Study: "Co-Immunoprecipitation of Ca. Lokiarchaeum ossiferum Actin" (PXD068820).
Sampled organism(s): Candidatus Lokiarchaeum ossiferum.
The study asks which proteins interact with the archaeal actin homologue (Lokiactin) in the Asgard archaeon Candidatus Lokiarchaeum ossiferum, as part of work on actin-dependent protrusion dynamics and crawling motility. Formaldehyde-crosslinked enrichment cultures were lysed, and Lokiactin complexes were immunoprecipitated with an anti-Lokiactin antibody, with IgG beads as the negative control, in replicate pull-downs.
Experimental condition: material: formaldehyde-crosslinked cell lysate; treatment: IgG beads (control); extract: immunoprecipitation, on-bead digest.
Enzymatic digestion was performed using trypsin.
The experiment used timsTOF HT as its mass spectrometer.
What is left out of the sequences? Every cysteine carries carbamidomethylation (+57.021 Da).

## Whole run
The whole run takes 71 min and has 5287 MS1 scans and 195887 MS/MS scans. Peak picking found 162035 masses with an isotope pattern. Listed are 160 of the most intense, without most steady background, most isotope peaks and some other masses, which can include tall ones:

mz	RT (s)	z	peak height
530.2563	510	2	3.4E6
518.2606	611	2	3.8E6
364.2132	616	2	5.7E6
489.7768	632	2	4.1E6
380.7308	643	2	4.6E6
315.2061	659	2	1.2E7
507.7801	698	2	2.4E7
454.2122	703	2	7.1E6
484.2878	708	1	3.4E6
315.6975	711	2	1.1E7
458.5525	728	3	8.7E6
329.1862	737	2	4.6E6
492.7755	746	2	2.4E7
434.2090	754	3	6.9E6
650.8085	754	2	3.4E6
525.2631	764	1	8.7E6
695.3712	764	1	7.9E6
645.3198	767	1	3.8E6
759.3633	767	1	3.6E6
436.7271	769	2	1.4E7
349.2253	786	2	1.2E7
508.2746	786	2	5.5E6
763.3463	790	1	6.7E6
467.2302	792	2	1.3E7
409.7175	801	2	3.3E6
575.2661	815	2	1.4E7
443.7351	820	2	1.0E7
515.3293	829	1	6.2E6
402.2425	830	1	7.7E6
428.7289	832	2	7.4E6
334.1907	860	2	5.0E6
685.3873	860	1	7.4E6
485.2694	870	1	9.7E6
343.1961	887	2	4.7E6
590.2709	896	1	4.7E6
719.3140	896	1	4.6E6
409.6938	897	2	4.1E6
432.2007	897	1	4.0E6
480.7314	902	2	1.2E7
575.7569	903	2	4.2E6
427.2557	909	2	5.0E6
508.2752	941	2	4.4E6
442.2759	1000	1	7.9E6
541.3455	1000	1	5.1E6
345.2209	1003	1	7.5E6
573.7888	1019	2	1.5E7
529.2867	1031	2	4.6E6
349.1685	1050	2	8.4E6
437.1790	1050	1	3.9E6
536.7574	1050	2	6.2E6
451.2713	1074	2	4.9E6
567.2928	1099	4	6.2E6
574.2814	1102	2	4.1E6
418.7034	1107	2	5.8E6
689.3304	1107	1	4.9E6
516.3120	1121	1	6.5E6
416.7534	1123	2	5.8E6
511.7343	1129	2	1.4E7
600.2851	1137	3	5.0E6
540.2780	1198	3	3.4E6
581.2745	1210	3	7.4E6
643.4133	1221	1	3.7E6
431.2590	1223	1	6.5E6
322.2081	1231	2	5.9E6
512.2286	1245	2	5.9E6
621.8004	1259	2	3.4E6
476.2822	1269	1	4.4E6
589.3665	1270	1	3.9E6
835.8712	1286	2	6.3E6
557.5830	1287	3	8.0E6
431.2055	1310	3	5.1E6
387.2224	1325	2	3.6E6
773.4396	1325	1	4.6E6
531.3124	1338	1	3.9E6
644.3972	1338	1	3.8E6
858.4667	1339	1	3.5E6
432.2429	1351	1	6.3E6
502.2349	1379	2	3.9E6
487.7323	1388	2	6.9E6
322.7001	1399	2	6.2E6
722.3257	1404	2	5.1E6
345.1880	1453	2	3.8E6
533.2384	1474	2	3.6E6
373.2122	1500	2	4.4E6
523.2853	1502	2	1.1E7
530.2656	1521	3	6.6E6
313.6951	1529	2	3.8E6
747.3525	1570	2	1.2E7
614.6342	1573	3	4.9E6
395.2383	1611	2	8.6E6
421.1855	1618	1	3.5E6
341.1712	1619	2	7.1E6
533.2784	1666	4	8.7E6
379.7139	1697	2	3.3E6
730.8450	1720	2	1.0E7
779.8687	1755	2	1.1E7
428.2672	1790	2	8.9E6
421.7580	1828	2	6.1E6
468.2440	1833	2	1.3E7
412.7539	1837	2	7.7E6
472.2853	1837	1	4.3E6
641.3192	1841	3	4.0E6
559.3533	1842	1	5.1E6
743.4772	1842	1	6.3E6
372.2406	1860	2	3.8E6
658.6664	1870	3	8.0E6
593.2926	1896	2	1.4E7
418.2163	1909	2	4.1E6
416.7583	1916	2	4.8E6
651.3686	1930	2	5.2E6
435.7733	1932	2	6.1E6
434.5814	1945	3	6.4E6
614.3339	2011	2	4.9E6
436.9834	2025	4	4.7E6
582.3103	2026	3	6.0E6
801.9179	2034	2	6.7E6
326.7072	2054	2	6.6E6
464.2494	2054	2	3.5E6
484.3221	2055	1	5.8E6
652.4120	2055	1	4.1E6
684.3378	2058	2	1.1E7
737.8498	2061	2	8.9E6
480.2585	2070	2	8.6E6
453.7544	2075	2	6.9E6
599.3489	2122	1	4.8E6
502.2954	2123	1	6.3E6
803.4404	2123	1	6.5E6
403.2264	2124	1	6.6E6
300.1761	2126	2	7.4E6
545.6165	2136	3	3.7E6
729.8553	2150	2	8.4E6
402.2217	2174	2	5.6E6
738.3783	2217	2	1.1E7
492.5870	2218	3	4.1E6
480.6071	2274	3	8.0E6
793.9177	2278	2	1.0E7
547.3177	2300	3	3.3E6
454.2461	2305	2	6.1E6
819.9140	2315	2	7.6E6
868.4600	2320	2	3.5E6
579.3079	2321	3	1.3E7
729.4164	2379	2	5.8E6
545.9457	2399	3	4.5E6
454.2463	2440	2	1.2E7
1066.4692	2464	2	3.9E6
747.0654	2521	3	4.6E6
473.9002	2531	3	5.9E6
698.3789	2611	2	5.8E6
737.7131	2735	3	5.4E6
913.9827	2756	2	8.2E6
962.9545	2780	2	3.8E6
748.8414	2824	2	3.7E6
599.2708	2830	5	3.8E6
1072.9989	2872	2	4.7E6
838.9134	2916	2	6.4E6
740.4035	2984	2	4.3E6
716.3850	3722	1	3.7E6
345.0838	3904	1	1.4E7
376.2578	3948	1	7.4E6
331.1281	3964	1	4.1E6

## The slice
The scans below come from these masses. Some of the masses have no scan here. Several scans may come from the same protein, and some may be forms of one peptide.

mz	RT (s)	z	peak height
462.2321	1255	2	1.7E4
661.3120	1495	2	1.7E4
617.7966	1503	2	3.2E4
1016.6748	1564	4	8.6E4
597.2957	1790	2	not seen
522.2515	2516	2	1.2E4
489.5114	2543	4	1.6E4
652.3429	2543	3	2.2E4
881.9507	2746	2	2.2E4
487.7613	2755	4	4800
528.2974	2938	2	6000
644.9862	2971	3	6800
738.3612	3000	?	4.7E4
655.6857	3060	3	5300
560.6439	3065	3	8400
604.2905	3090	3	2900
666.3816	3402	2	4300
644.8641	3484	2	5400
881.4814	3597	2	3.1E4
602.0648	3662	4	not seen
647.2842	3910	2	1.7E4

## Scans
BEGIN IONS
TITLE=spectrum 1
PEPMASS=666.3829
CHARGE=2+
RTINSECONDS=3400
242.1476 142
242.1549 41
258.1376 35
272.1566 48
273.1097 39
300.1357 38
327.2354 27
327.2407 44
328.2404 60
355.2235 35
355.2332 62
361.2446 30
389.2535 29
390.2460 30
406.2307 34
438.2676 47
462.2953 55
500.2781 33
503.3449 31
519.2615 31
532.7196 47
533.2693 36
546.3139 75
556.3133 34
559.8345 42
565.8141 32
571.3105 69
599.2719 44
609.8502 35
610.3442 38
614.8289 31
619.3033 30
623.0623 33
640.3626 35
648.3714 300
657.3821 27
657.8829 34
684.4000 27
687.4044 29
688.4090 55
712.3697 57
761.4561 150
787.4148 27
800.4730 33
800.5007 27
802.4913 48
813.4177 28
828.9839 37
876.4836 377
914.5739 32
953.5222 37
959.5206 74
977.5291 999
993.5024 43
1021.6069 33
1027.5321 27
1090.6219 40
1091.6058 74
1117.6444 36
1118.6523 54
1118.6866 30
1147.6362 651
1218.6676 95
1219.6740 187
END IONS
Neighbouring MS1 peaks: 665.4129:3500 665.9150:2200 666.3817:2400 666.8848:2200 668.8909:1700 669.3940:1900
Putative peptide: LAGITDIWTITK (99%)
From: Small ribosomal subunit protein uS5 (rps5, A0ABY6HUR8)
Ion assignments:
- b3+, 242.1476
- a4+, 327.2407
- b4+, 355.2332
- y3+, 361.2446
- b5-H2O+, 438.2676
- y4+, 462.2953
- y10-NH3++, 565.8141
- b6+, 571.3105
- y11++, 609.8502
- y5+, 648.3714
- p-H2O++, 657.3821
- p-H2O++ isotope, 657.8829
- b7+, 684.4000
- y6+, 761.4561
- y7+, 876.4836
- b9-H2O+, 953.5222
- y8-H2O+, 959.5206
- y8+, 977.5291
- y9+, 1090.6219
- y10+, 1147.6362
- y11+, 1218.6676

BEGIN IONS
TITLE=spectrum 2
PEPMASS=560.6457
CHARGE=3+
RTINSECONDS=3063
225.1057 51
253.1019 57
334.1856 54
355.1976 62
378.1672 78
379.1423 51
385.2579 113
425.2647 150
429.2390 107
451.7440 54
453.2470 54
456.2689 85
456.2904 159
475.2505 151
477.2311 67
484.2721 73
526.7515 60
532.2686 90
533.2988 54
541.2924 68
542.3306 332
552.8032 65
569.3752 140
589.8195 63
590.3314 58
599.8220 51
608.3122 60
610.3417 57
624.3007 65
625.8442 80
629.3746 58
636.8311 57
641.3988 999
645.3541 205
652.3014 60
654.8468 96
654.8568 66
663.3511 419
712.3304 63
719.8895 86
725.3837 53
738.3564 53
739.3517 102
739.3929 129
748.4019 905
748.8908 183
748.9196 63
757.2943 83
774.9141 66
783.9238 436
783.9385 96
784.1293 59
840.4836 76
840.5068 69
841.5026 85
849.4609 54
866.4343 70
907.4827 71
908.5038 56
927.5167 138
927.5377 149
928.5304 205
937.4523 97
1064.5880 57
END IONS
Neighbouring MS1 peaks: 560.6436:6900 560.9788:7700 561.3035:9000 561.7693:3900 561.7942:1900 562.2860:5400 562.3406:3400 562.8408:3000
Putative peptide: IAGLFGGHSGVDIALPR (99%)
From: Peptidase M20 dimerisation domain-containing protein (NEF87_000640, A0ABY6HLH0)
Ion assignments:
- y6-NH3++, 334.1856
- y3+, 385.2579
- y4+, 456.2904
- y11-NH3++, 552.8032
- y5+, 569.3752
- y12++, 589.8195
- y13-NH3++, 654.8468
- y13++, 663.3511
- y14++, 719.8895
- y15-H2O++, 739.3929
- y15++, 748.4019
- y16-H2O++, 774.9141
- y16++, 783.9238
- y8+, 840.4836
- y9+, 927.5167
- y10+, 1064.5880

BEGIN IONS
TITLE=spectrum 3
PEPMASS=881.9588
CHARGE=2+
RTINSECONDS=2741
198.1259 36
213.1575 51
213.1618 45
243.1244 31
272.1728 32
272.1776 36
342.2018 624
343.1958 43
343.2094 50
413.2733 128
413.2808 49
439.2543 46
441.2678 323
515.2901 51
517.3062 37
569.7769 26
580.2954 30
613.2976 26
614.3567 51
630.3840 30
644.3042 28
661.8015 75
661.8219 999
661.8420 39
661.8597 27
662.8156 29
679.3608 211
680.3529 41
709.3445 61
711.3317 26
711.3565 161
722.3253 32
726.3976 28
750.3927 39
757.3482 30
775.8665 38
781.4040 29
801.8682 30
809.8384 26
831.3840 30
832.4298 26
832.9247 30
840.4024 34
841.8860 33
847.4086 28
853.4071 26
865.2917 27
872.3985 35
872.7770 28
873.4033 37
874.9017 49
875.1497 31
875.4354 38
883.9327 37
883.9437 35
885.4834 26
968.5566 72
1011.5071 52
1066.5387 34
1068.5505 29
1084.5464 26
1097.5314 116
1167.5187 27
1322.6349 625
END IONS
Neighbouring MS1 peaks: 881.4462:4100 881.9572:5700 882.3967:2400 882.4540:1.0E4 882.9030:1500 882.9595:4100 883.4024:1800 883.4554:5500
Putative peptide: VLEVPQSETTPFYPR (99%)
From: GDP-mannose 4,6-dehydratase (gmd, A0ABY6HZN3)
Ion assignments:
- b2+, 213.1618
- y2+, 272.1728
- b3+, 342.2018
- a4+, 413.2733
- int(LEVP), 439.2543
- b4+, 441.2678
- y10++, 613.2976
- y11++, 661.8219
- y5+, 679.3608
- y12++, 711.3565
- y13++, 775.8665
- y14++, 832.4298
- y14++ isotope, 832.9247
- b10-H2O+, 1066.5387
- b10+, 1084.5464
- y9+, 1097.5314
- y11+, 1322.6349

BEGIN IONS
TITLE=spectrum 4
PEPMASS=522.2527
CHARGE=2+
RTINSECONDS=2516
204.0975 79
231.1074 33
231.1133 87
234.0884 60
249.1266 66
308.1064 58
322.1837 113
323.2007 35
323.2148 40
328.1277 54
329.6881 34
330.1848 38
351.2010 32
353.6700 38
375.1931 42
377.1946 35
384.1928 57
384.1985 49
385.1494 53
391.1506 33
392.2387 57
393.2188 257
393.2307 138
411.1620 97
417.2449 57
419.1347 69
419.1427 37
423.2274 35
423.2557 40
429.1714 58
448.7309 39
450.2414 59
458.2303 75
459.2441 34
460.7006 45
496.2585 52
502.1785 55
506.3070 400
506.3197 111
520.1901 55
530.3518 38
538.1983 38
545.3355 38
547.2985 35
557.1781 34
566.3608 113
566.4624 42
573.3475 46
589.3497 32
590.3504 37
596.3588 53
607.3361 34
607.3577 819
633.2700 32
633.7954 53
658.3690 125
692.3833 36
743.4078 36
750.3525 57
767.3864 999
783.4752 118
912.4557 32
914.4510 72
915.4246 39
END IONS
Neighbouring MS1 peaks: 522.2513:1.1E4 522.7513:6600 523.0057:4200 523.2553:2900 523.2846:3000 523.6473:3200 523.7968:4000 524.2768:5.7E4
Putative peptide: EFCTLAFR (99%)
From: GDP-mannose 4,6-dehydratase (gmd, A0ABY6HZN3)
Ion assignments:
- a2+, 249.1266
- int(FC), 308.1064
- y2+, 322.1837
- y6-H2O++, 375.1931
- y6++, 384.1985
- y3+, 393.2188
- b3-H2O+, 419.1347
- y7-H2O++, 448.7309
- y4+, 506.3070
- b4-H2O+, 520.1901
- b4+, 538.1983
- y5-H2O+, 589.3497
- y5+, 607.3577
- b5-H2O+, 633.2700
- y6-NH3+, 750.3525
- y6+, 767.3864
- y7+, 914.4510

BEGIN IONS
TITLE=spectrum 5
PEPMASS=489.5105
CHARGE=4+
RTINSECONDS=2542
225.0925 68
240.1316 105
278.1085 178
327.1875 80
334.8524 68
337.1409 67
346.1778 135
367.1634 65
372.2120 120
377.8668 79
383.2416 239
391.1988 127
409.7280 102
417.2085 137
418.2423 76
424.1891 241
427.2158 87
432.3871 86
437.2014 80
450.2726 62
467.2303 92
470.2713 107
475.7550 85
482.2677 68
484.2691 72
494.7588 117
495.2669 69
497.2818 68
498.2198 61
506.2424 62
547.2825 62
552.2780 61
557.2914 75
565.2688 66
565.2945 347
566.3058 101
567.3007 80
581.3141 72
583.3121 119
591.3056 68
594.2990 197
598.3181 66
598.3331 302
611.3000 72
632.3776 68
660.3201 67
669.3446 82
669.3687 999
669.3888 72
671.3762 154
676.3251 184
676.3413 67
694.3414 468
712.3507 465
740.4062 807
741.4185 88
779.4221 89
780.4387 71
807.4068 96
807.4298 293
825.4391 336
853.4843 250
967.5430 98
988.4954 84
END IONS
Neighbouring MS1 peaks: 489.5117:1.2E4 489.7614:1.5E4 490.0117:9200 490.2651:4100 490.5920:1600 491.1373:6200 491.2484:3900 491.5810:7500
Putative peptide: EIKPDEIYNLAAQSHVK (99%)
From: GDP-mannose 4,6-dehydratase (gmd, A0ABY6HZN3)
Ion assignments:
- y3+, 383.2416
- int(IYN), 391.1988
- y8-H2O++, 418.2423
- b4-H2O+, 450.2726
- y4+, 470.2713
- y9-NH3++, 475.7550
- y9++, 484.2691
- b8++, 494.7588
- y10-NH3++, 557.2914
- b5-H2O+, 565.2945
- y5-NH3+, 581.3141
- b5+, 583.3121
- y5+, 598.3331
- y6+, 669.3687
- b6-H2O+, 694.3414
- b6+, 712.3507
- y7+, 740.4062
- b7-H2O+, 807.4298
- b7+, 825.4391
- y8+, 853.4843
- y9+, 967.5430
- b8+, 988.4954

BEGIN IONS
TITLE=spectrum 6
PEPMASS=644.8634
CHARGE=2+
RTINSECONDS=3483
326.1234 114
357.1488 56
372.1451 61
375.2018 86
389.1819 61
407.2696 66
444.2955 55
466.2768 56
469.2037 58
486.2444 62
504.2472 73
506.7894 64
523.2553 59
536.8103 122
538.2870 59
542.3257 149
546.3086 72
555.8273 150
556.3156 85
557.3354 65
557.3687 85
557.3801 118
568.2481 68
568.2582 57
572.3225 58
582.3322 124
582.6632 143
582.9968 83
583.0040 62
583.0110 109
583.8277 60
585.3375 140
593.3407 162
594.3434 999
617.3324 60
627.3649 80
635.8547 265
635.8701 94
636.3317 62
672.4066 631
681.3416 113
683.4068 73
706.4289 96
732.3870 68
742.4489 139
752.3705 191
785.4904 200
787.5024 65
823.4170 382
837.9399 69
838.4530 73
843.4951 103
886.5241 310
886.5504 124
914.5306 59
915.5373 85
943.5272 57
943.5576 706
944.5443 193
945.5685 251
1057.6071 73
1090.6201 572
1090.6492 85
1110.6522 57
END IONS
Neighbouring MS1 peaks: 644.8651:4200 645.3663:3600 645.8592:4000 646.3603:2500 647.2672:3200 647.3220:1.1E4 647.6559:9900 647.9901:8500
Putative peptide: TPFGTIDLVLGR (99%)
From: YkgJ family cysteine cluster protein (NEF87_002833, A0ABY6HT71)
Ion assignments:
- y4+, 444.2955
- b5+, 504.2472
- y10-H2O++, 536.8103
- y5+, 557.3801
- y11-H2O++, 585.3375
- y11++, 594.3434
- b6+, 617.3324
- p-H2O++, 635.8547
- y6+, 672.4066
- y7+, 785.4904
- y9+, 943.5576
- b10+, 1057.6071
- y10+, 1090.6201

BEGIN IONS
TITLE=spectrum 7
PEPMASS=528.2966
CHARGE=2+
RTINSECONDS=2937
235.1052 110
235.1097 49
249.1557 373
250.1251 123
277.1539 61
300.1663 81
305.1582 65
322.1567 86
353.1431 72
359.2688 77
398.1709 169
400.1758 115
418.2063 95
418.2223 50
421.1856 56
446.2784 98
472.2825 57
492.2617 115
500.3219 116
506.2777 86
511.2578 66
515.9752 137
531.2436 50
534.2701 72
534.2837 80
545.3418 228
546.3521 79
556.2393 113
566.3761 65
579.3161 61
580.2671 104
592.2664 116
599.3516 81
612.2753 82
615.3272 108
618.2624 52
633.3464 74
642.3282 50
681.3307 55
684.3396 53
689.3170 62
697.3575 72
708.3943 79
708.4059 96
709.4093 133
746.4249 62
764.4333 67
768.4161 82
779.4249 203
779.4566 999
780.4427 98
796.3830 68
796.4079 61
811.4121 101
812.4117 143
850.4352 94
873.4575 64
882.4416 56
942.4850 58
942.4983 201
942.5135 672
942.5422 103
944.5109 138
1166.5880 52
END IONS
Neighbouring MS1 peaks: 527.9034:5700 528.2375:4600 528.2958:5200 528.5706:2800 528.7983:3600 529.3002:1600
Putative peptide: LYAYWIVK (95%)
From: GDP-mannose 4,6-dehydratase (gmd, A0ABY6HZN3)
Ion assignments:
- a2+, 249.1557
- b2+, 277.1539
- y3+, 359.2688
- int(YAY), 398.1709
- b4+, 511.2578
- int(AYWI), 534.2701
- y4+, 545.3418
- y5+, 708.4059
- y6+, 779.4566
- y7+, 942.5135

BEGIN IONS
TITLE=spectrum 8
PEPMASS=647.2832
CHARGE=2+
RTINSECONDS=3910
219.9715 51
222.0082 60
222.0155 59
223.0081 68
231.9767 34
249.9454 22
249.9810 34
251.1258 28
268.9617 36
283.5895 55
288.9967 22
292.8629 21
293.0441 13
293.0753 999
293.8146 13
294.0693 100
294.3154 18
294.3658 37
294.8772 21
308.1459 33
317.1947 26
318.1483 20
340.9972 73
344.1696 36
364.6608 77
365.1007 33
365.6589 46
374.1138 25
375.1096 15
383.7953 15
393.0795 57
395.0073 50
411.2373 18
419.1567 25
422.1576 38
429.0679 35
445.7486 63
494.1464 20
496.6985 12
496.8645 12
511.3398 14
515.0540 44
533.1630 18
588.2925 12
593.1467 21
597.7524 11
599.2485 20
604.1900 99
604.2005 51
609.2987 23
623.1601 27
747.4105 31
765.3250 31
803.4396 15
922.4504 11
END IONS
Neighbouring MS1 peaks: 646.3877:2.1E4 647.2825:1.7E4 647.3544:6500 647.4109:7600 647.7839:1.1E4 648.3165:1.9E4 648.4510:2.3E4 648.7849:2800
Putative peptide: none found

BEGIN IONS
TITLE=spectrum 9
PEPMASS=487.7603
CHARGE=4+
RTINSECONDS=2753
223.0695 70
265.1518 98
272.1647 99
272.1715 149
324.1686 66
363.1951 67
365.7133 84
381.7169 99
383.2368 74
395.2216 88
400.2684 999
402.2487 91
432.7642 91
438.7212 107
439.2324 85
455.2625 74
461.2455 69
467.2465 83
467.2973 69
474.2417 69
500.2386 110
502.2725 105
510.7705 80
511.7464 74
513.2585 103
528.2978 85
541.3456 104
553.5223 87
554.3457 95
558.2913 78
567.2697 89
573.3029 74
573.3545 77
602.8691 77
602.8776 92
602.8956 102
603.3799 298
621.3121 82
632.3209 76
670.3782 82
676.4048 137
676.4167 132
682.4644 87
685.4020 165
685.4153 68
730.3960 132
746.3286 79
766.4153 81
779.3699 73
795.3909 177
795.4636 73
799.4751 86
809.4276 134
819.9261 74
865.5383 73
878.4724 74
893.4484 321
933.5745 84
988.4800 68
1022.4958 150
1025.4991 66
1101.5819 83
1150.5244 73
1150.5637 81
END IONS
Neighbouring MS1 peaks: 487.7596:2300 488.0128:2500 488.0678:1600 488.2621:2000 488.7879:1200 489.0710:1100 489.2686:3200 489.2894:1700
Putative peptide: YFRPTEVEQLLGDPRK (90%)
From: GDP-mannose 4,6-dehydratase (gmd, A0ABY6HZN3)
Ion assignments:
- b5-H2O++, 324.1686
- y3-NH3+, 383.2368
- y3+, 400.2684
- b7-NH3++, 438.7212
- y8-NH3++, 455.2625
- b3+, 467.2465
- b8++, 511.7464
- y9++, 528.2978
- b9-NH3++, 567.2697
- b10++, 632.3209
- y6+, 685.4020
- b7+, 893.4484
- b8+, 1022.4958
- b9+, 1150.5637

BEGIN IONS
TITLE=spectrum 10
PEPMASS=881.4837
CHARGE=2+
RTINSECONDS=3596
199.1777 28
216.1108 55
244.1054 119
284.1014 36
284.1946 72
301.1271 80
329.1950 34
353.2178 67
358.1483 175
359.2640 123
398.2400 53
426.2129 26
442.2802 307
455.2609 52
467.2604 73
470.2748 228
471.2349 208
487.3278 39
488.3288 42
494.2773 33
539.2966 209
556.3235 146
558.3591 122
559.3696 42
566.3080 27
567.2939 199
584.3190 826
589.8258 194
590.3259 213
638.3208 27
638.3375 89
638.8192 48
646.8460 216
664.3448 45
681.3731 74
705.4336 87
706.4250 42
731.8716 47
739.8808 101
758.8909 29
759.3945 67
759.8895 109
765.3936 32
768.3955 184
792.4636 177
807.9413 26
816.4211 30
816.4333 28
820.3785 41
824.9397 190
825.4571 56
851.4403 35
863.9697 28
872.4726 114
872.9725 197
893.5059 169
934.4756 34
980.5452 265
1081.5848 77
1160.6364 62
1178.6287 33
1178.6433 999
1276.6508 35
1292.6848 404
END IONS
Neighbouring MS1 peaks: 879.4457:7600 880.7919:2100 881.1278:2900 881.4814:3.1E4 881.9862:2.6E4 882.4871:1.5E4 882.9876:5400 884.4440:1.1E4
Putative peptide: ILGWNPTSTSFAQLVK (99%)
From: GDP-mannose 4,6-dehydratase (gmd, A0ABY6HZN3)
Ion assignments:
- a2+, 199.1777
- b3+, 284.1946
- int(WN), 301.1271
- int(GWN), 358.1483
- y3+, 359.2640
- a4+, 442.2802
- b4+, 470.2748
- int(LGWN), 471.2349
- y4+, 487.3278
- a5+, 556.3235
- y5+, 558.3591
- b5-H2O+, 566.3080
- b5-NH3+, 567.2939
- b5+, 584.3190
- y11++, 589.8258
- y11++ isotope, 590.3259
- y12-NH3++, 638.3375
- y12++, 646.8460
- b6-NH3+, 664.3448
- b6+, 681.3731
- y6+, 705.4336
- y13++, 739.8808
- y14-H2O++, 759.3945
- y14-NH3++, 759.8895
- b7-NH3+, 765.3936
- y14++, 768.3955
- y7+, 792.4636
- y15-NH3++, 816.4211
- y15++, 824.9397
- b8-H2O+, 851.4403
- p-H2O++, 872.4726
- p-NH3++, 872.9725
- y8+, 893.5059
- y9+, 980.5452
- y10+, 1081.5848
- y11-H2O+, 1160.6364
- y11+, 1178.6433
- y12+, 1292.6848

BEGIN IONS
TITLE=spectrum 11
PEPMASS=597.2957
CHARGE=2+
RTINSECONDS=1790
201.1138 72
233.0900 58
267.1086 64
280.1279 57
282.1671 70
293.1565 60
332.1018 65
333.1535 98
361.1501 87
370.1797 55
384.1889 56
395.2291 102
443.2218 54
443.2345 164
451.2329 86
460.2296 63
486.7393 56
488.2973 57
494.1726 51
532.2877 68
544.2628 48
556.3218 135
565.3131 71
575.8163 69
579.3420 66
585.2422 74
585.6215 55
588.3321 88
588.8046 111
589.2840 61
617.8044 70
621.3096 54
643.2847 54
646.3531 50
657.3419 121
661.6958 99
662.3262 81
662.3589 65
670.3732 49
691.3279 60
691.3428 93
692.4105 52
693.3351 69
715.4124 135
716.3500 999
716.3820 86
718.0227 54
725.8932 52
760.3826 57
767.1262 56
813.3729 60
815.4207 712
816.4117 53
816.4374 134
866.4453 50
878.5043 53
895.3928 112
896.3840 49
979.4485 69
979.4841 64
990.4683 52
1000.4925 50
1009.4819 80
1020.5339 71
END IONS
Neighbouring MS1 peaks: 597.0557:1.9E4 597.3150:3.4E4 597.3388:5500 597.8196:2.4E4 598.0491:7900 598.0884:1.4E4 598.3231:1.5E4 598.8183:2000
Putative peptide: GGTYVCINGPR (90%)
From: S-methyl-5'-thioadenosine phosphorylase (mtnP, A0ABY6HSH6)
Ion assignments:
- b4-H2O+, 361.1501
- y4+, 443.2345
- y5+, 556.3218
- y6+, 716.3500
- y7+, 815.4207

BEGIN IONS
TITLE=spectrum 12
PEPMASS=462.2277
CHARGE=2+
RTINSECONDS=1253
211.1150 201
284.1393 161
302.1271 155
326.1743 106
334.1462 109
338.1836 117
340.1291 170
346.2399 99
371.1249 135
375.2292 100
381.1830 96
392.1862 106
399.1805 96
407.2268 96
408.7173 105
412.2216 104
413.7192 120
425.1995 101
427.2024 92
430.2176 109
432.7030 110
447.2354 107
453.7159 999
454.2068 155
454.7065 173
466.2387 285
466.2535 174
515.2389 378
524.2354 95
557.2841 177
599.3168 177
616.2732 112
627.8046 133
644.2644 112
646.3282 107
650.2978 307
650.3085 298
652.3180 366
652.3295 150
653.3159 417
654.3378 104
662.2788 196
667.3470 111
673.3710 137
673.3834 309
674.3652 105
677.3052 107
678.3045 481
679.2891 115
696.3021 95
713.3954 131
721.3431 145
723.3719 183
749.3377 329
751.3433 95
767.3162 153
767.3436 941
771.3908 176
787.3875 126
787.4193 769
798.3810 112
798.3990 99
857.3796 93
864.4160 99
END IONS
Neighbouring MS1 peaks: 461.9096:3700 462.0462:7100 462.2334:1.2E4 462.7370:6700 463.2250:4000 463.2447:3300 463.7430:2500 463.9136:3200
Putative peptide: RDWGYAR (99%)
From: GDP-mannose 4,6-dehydratase (gmd, A0ABY6HZN3)
Ion assignments:
- y3-NH3+, 392.1862
- a3+, 430.2176
- p-NH3++, 453.7159
- y4+, 466.2387
- b4+, 515.2389
- a5+, 650.3085
- y5+, 652.3180
- b5+, 678.3045
- a6+, 721.3431
- b6+, 749.3377
- y6+, 767.3436

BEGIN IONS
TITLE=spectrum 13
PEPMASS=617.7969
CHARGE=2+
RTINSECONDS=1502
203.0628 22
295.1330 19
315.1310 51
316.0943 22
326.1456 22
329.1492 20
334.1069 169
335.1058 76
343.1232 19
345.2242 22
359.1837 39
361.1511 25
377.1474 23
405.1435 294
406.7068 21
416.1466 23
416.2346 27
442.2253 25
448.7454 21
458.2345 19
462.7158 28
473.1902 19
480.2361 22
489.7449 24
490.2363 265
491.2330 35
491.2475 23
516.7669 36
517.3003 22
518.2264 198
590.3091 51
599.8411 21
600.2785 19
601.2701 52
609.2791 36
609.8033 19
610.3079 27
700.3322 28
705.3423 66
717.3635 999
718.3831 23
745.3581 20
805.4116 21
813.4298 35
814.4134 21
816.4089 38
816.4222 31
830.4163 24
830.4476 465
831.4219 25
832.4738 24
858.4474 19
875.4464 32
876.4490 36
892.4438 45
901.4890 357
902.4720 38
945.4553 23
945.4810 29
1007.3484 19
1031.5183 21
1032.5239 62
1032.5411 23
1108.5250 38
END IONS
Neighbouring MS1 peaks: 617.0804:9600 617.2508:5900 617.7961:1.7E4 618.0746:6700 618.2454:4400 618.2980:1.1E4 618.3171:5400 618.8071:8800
Putative peptide: SDMAIVQNNSR (99%)
From: GDP-mannose 4,6-dehydratase (gmd, A0ABY6HZN3)
Ion assignments:
- b3-H2O+, 316.0943
- b3+, 334.1069
- y6++, 359.1837
- a4+, 377.1474
- b4+, 405.1435
- y4+, 490.2363
- y9++, 516.7669
- b5+, 518.2264
- y5-H2O+, 600.2785
- y5-NH3+, 601.2701
- p-NH3++, 609.2791
- y6-NH3+, 700.3322
- y6+, 717.3635
- b7+, 745.3581
- y7+, 830.4476
- y8+, 901.4890
- y9+, 1032.5239

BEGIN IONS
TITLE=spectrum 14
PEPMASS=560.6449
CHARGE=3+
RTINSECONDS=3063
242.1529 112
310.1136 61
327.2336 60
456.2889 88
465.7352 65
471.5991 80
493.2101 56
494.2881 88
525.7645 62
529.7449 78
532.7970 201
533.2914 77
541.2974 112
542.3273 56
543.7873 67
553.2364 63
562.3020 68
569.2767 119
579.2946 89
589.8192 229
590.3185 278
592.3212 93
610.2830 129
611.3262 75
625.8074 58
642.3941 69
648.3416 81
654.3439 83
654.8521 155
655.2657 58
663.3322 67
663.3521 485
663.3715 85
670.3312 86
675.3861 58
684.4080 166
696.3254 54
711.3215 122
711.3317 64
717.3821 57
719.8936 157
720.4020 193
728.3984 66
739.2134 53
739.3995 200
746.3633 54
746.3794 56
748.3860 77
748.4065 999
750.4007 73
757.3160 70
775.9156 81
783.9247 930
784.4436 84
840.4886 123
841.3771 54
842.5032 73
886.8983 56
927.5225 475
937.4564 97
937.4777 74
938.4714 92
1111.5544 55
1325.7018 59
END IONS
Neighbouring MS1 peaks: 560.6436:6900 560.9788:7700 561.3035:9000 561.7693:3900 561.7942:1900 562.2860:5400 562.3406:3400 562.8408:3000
Same precursor as scan 2 and at about the same time. Recurring here: that scan's y4+, y8+, y9+, y12++, y13++, y14++, y15++ and y16++.
Putative peptide: IAGLFGGHSGVDIALPR (99%)
From: Peptidase M20 dimerisation domain-containing protein (NEF87_000640, A0ABY6HLH0)
Ion assignments:
- b3+, 242.1529
- y4+, 456.2889
- y10++, 532.7970
- y12++, 589.8192
- y12++ isotope, 590.3185
- b14++, 648.3416
- y13-H2O++, 654.3439
- y13++, 663.3521
- y6+, 684.4080
- y14++, 719.8936
- y14++ isotope, 720.4020
- y15-H2O++, 739.3995
- y15++, 748.4065
- y16++, 783.9247
- y8+, 840.4886
- y9+, 927.5225
- b12+, 1111.5544
- y13+, 1325.7018

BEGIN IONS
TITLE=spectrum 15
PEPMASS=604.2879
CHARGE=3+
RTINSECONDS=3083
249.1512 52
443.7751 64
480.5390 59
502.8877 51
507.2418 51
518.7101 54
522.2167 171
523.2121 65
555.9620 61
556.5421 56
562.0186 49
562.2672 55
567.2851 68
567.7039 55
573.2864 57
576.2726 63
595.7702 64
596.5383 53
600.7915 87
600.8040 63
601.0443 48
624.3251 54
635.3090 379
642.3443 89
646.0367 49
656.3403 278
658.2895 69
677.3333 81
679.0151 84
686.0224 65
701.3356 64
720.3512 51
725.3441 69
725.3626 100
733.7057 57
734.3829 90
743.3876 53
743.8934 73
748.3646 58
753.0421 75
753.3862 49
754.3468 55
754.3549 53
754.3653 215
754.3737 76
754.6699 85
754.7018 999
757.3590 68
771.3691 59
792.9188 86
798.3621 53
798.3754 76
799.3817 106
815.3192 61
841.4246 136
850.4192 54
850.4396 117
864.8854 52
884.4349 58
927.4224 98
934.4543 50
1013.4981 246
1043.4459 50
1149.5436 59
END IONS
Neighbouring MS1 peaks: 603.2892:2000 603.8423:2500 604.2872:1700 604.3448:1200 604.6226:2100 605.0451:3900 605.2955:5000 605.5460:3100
Putative peptide: IEHLYIDEYIEDMK (90%)
From: GDP-mannose 4,6-dehydratase (gmd, A0ABY6HZN3)
Ion assignments:
- b8++, 507.2418
- y4+, 522.2167
- y5+, 635.3090
- b5+, 656.3403
- y6+, 798.3754
- b7+, 884.4349
- y7+, 927.4224
- b8+, 1013.4981

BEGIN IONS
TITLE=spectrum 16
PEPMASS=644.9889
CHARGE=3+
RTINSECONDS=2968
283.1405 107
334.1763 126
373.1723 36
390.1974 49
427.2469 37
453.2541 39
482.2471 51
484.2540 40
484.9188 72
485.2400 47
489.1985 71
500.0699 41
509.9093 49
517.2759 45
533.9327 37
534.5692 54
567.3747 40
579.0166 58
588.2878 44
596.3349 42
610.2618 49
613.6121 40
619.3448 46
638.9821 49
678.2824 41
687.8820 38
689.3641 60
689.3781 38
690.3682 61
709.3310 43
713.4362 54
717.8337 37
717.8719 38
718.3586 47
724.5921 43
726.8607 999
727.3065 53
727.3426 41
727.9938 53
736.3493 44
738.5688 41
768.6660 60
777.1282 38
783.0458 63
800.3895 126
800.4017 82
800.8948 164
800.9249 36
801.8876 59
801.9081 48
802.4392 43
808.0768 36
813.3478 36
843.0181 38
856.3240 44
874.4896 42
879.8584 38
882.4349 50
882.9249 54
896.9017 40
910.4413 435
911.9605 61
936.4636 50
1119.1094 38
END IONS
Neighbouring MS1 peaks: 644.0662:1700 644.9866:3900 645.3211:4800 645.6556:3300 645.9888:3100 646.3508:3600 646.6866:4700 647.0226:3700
Putative peptide: IGYFPEDTHAILWNEK (90%)
From: Uncharacterized protein (NEF87_004662, A0ABY6HXX8)
Ion assignments:
- b3+, 334.1763
- y3-NH3+, 373.1723
- y3+, 390.1974
- int(FPED), 489.1985
- y13+++, 533.9327
- y14+++, 588.2878
- p-H2O+++, 638.9821
- y5+, 689.3641
- y12-NH3++, 718.3586
- y12++, 726.8607
- y13++, 800.3895
- y13++ isotope, 800.8948
- y6+, 802.4392
- y15++, 910.4413

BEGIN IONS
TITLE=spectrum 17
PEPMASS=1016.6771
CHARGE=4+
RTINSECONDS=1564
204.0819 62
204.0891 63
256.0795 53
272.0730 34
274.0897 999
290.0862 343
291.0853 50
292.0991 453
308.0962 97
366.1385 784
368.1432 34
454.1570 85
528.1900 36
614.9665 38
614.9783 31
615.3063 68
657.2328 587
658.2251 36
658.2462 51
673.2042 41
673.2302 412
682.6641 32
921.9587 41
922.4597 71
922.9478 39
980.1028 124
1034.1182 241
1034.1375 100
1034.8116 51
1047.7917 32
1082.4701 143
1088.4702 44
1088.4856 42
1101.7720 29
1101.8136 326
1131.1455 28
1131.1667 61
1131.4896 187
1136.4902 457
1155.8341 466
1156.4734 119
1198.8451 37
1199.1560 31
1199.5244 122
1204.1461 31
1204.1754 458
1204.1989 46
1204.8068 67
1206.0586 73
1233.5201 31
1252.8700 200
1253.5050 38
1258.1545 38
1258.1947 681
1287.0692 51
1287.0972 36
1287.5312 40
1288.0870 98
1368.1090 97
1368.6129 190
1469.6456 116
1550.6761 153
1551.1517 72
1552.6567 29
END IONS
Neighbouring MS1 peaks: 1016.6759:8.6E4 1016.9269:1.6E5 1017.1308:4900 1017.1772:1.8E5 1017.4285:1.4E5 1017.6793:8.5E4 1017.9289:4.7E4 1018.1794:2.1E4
Putative peptide: unknown

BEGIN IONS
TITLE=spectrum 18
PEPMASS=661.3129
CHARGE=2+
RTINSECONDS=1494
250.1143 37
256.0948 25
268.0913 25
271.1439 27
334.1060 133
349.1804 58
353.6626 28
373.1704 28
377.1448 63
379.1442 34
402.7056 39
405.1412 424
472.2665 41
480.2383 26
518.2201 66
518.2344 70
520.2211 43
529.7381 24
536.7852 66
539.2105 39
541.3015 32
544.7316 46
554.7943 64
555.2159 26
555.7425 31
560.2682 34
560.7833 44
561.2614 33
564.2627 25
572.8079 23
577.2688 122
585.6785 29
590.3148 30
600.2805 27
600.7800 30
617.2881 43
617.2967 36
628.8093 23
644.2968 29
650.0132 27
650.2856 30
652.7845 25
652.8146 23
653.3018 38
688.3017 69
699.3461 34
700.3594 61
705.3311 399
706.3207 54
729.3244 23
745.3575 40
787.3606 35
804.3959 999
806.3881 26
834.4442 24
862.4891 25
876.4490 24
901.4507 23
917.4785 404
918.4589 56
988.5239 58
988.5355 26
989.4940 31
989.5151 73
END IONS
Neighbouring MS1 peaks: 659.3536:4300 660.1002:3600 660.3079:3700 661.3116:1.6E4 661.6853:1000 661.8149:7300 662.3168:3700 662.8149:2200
Compared with scan 13, the neutral mass is about 87.03 Da heavier. Recurring here: scan 13's b3+, b4+, b5+ and b7+. Moved by the same mass, divided by the ion's charge: scan 13's y4+ to 577.2688 (y5+ here), y6+ to 804.3959 (y7+ here), y6++ to 402.7056 (y7++ here), y7+ to 917.4785 (y8+ here), y8+ to 988.5239 (y9+ here).
Putative peptide: SDMAIVQNNSRS (99%)
From: GDP-mannose 4,6-dehydratase (gmd, A0ABY6HZN3)
Ion assignments:
- b3+, 334.1060
- y3+, 349.1804
- y7++, 402.7056
- b4+, 405.1412
- b5+, 518.2344
- y5+, 577.2688
- b11-NH3++, 600.2805
- b11-NH3++ isotope, 600.7800
- b6+, 617.2967
- y6-NH3+, 688.3017
- y6+, 705.3311
- b7+, 745.3575
- y7-NH3+, 787.3606
- y7+, 804.3959
- y8+, 917.4785
- y9+, 988.5239

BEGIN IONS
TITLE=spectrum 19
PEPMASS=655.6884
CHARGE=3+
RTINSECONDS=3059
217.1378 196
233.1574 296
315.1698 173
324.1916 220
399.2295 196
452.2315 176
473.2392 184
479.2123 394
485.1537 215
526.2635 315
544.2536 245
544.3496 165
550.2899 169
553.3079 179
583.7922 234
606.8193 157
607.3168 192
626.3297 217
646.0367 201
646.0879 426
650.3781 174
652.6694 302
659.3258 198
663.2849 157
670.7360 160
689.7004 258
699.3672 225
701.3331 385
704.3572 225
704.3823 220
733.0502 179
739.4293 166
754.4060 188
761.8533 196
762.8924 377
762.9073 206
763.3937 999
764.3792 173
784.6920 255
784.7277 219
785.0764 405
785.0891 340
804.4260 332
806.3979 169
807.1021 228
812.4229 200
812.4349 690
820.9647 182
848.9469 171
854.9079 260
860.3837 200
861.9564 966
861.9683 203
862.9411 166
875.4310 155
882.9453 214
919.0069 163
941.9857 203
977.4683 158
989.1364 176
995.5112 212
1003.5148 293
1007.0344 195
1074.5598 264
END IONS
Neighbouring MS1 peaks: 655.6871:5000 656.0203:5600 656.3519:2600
Putative peptide: EIVVEAIHAGLECGVIGAK (90%)
From: Peptidase M20 dimerisation domain-containing protein (NEF87_000640, A0ABY6HLH0)
Ion assignments:
- b3-H2O+, 324.1916
- y6+, 544.3496
- y7+, 704.3823
- y15++, 762.8924
- y16++, 812.4349
- y17++, 861.9683
- y10+, 1003.5148
- y11+, 1074.5598

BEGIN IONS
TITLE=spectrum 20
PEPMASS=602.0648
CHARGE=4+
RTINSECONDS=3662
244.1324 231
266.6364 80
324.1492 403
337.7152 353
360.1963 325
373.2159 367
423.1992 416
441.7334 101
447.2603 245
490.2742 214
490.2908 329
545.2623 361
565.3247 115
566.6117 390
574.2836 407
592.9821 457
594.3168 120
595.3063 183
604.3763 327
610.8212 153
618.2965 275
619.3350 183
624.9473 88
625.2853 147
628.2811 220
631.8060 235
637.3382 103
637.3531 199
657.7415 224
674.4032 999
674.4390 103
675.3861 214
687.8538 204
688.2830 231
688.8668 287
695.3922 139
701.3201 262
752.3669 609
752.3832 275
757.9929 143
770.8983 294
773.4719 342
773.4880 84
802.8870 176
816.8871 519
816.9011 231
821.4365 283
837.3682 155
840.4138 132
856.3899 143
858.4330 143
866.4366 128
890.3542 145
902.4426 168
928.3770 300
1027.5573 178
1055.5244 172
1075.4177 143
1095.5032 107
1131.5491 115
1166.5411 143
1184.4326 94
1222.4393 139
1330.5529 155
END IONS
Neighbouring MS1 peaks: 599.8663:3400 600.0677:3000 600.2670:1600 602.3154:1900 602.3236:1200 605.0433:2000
Putative peptide: WHVTIPFHEINEEVALLETK (90%)
From: Uncharacterized protein (NEF87_004662, A0ABY6HXX8)
Ion assignments:
- b2+, 324.1492
- y4+, 490.2908
- b9++, 574.2836
- b5-H2O+, 619.3350
- b5+, 637.3531
- y6+, 674.4032
- b11++, 687.8538
- b12++, 752.3669
- y7+, 773.4719
- b13++, 816.8871
- b14++, 866.4366

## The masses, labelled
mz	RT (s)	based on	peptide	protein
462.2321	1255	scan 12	RDWGYAR	gmd
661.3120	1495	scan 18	SDMAIVQNNSRS	gmd
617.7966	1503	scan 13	SDMAIVQNNSR	gmd
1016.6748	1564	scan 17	not assigned	-
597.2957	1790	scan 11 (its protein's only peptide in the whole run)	GGTYVCINGPR	mtnP (rests on one peptide)
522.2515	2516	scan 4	EFCTLAFR	gmd
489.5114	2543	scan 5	EIKPDEIYNLAAQSHVK	gmd
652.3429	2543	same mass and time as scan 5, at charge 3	EIKPDEIYNLAAQSHVK	gmd
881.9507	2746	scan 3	VLEVPQSETTPFYPR	gmd
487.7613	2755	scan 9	YFRPTEVEQLLGDPRK	gmd
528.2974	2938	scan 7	LYAYWIVK	gmd
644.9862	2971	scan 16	IGYFPEDTHAILWNEK	Uncharacterized protein (A0ABY6HXX8)
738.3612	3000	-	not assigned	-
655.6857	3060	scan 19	EIVVEAIHAGLECGVIGAK	Peptidase M20 dimerisation domain-containing protein (A0ABY6HLH0)
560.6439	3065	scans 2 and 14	IAGLFGGHSGVDIALPR	Peptidase M20 dimerisation domain-containing protein (A0ABY6HLH0)
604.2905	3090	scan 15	IEHLYIDEYIEDMK	gmd
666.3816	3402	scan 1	LAGITDIWTITK	rps5
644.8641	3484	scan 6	TPFGTIDLVLGR	YkgJ family cysteine cluster protein (A0ABY6HT71)
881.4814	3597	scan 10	ILGWNPTSTSFAQLVK	gmd
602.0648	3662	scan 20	WHVTIPFHEINEEVALLETK	Uncharacterized protein (A0ABY6HXX8)
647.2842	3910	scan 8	not assigned	-

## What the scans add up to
- Scans 2, 14 and 19: 2 peptides of Peptidase M20 dimerisation domain-containing protein (NEF87_000640, A0ABY6HLH0). These scans cover residues 225-241 and 438-456 of its 502 residues.
- Scans 3, 4, 5, 7, 9, 10, 12, 13, 15 and 18: 10 peptides of GDP-mannose 4,6-dehydratase (gmd, A0ABY6HZN3). These scans cover residues 43-56, 80-96, 143-157, 165-172, 228-234, 264-271, 304-319, 323-338 and 343-354 of its 354 residues.
- Scans 16 and 20: 2 peptides of Uncharacterized protein (NEF87_004662, A0ABY6HXX8). These scans cover residues 264-283 and 306-321 of its 431 residues.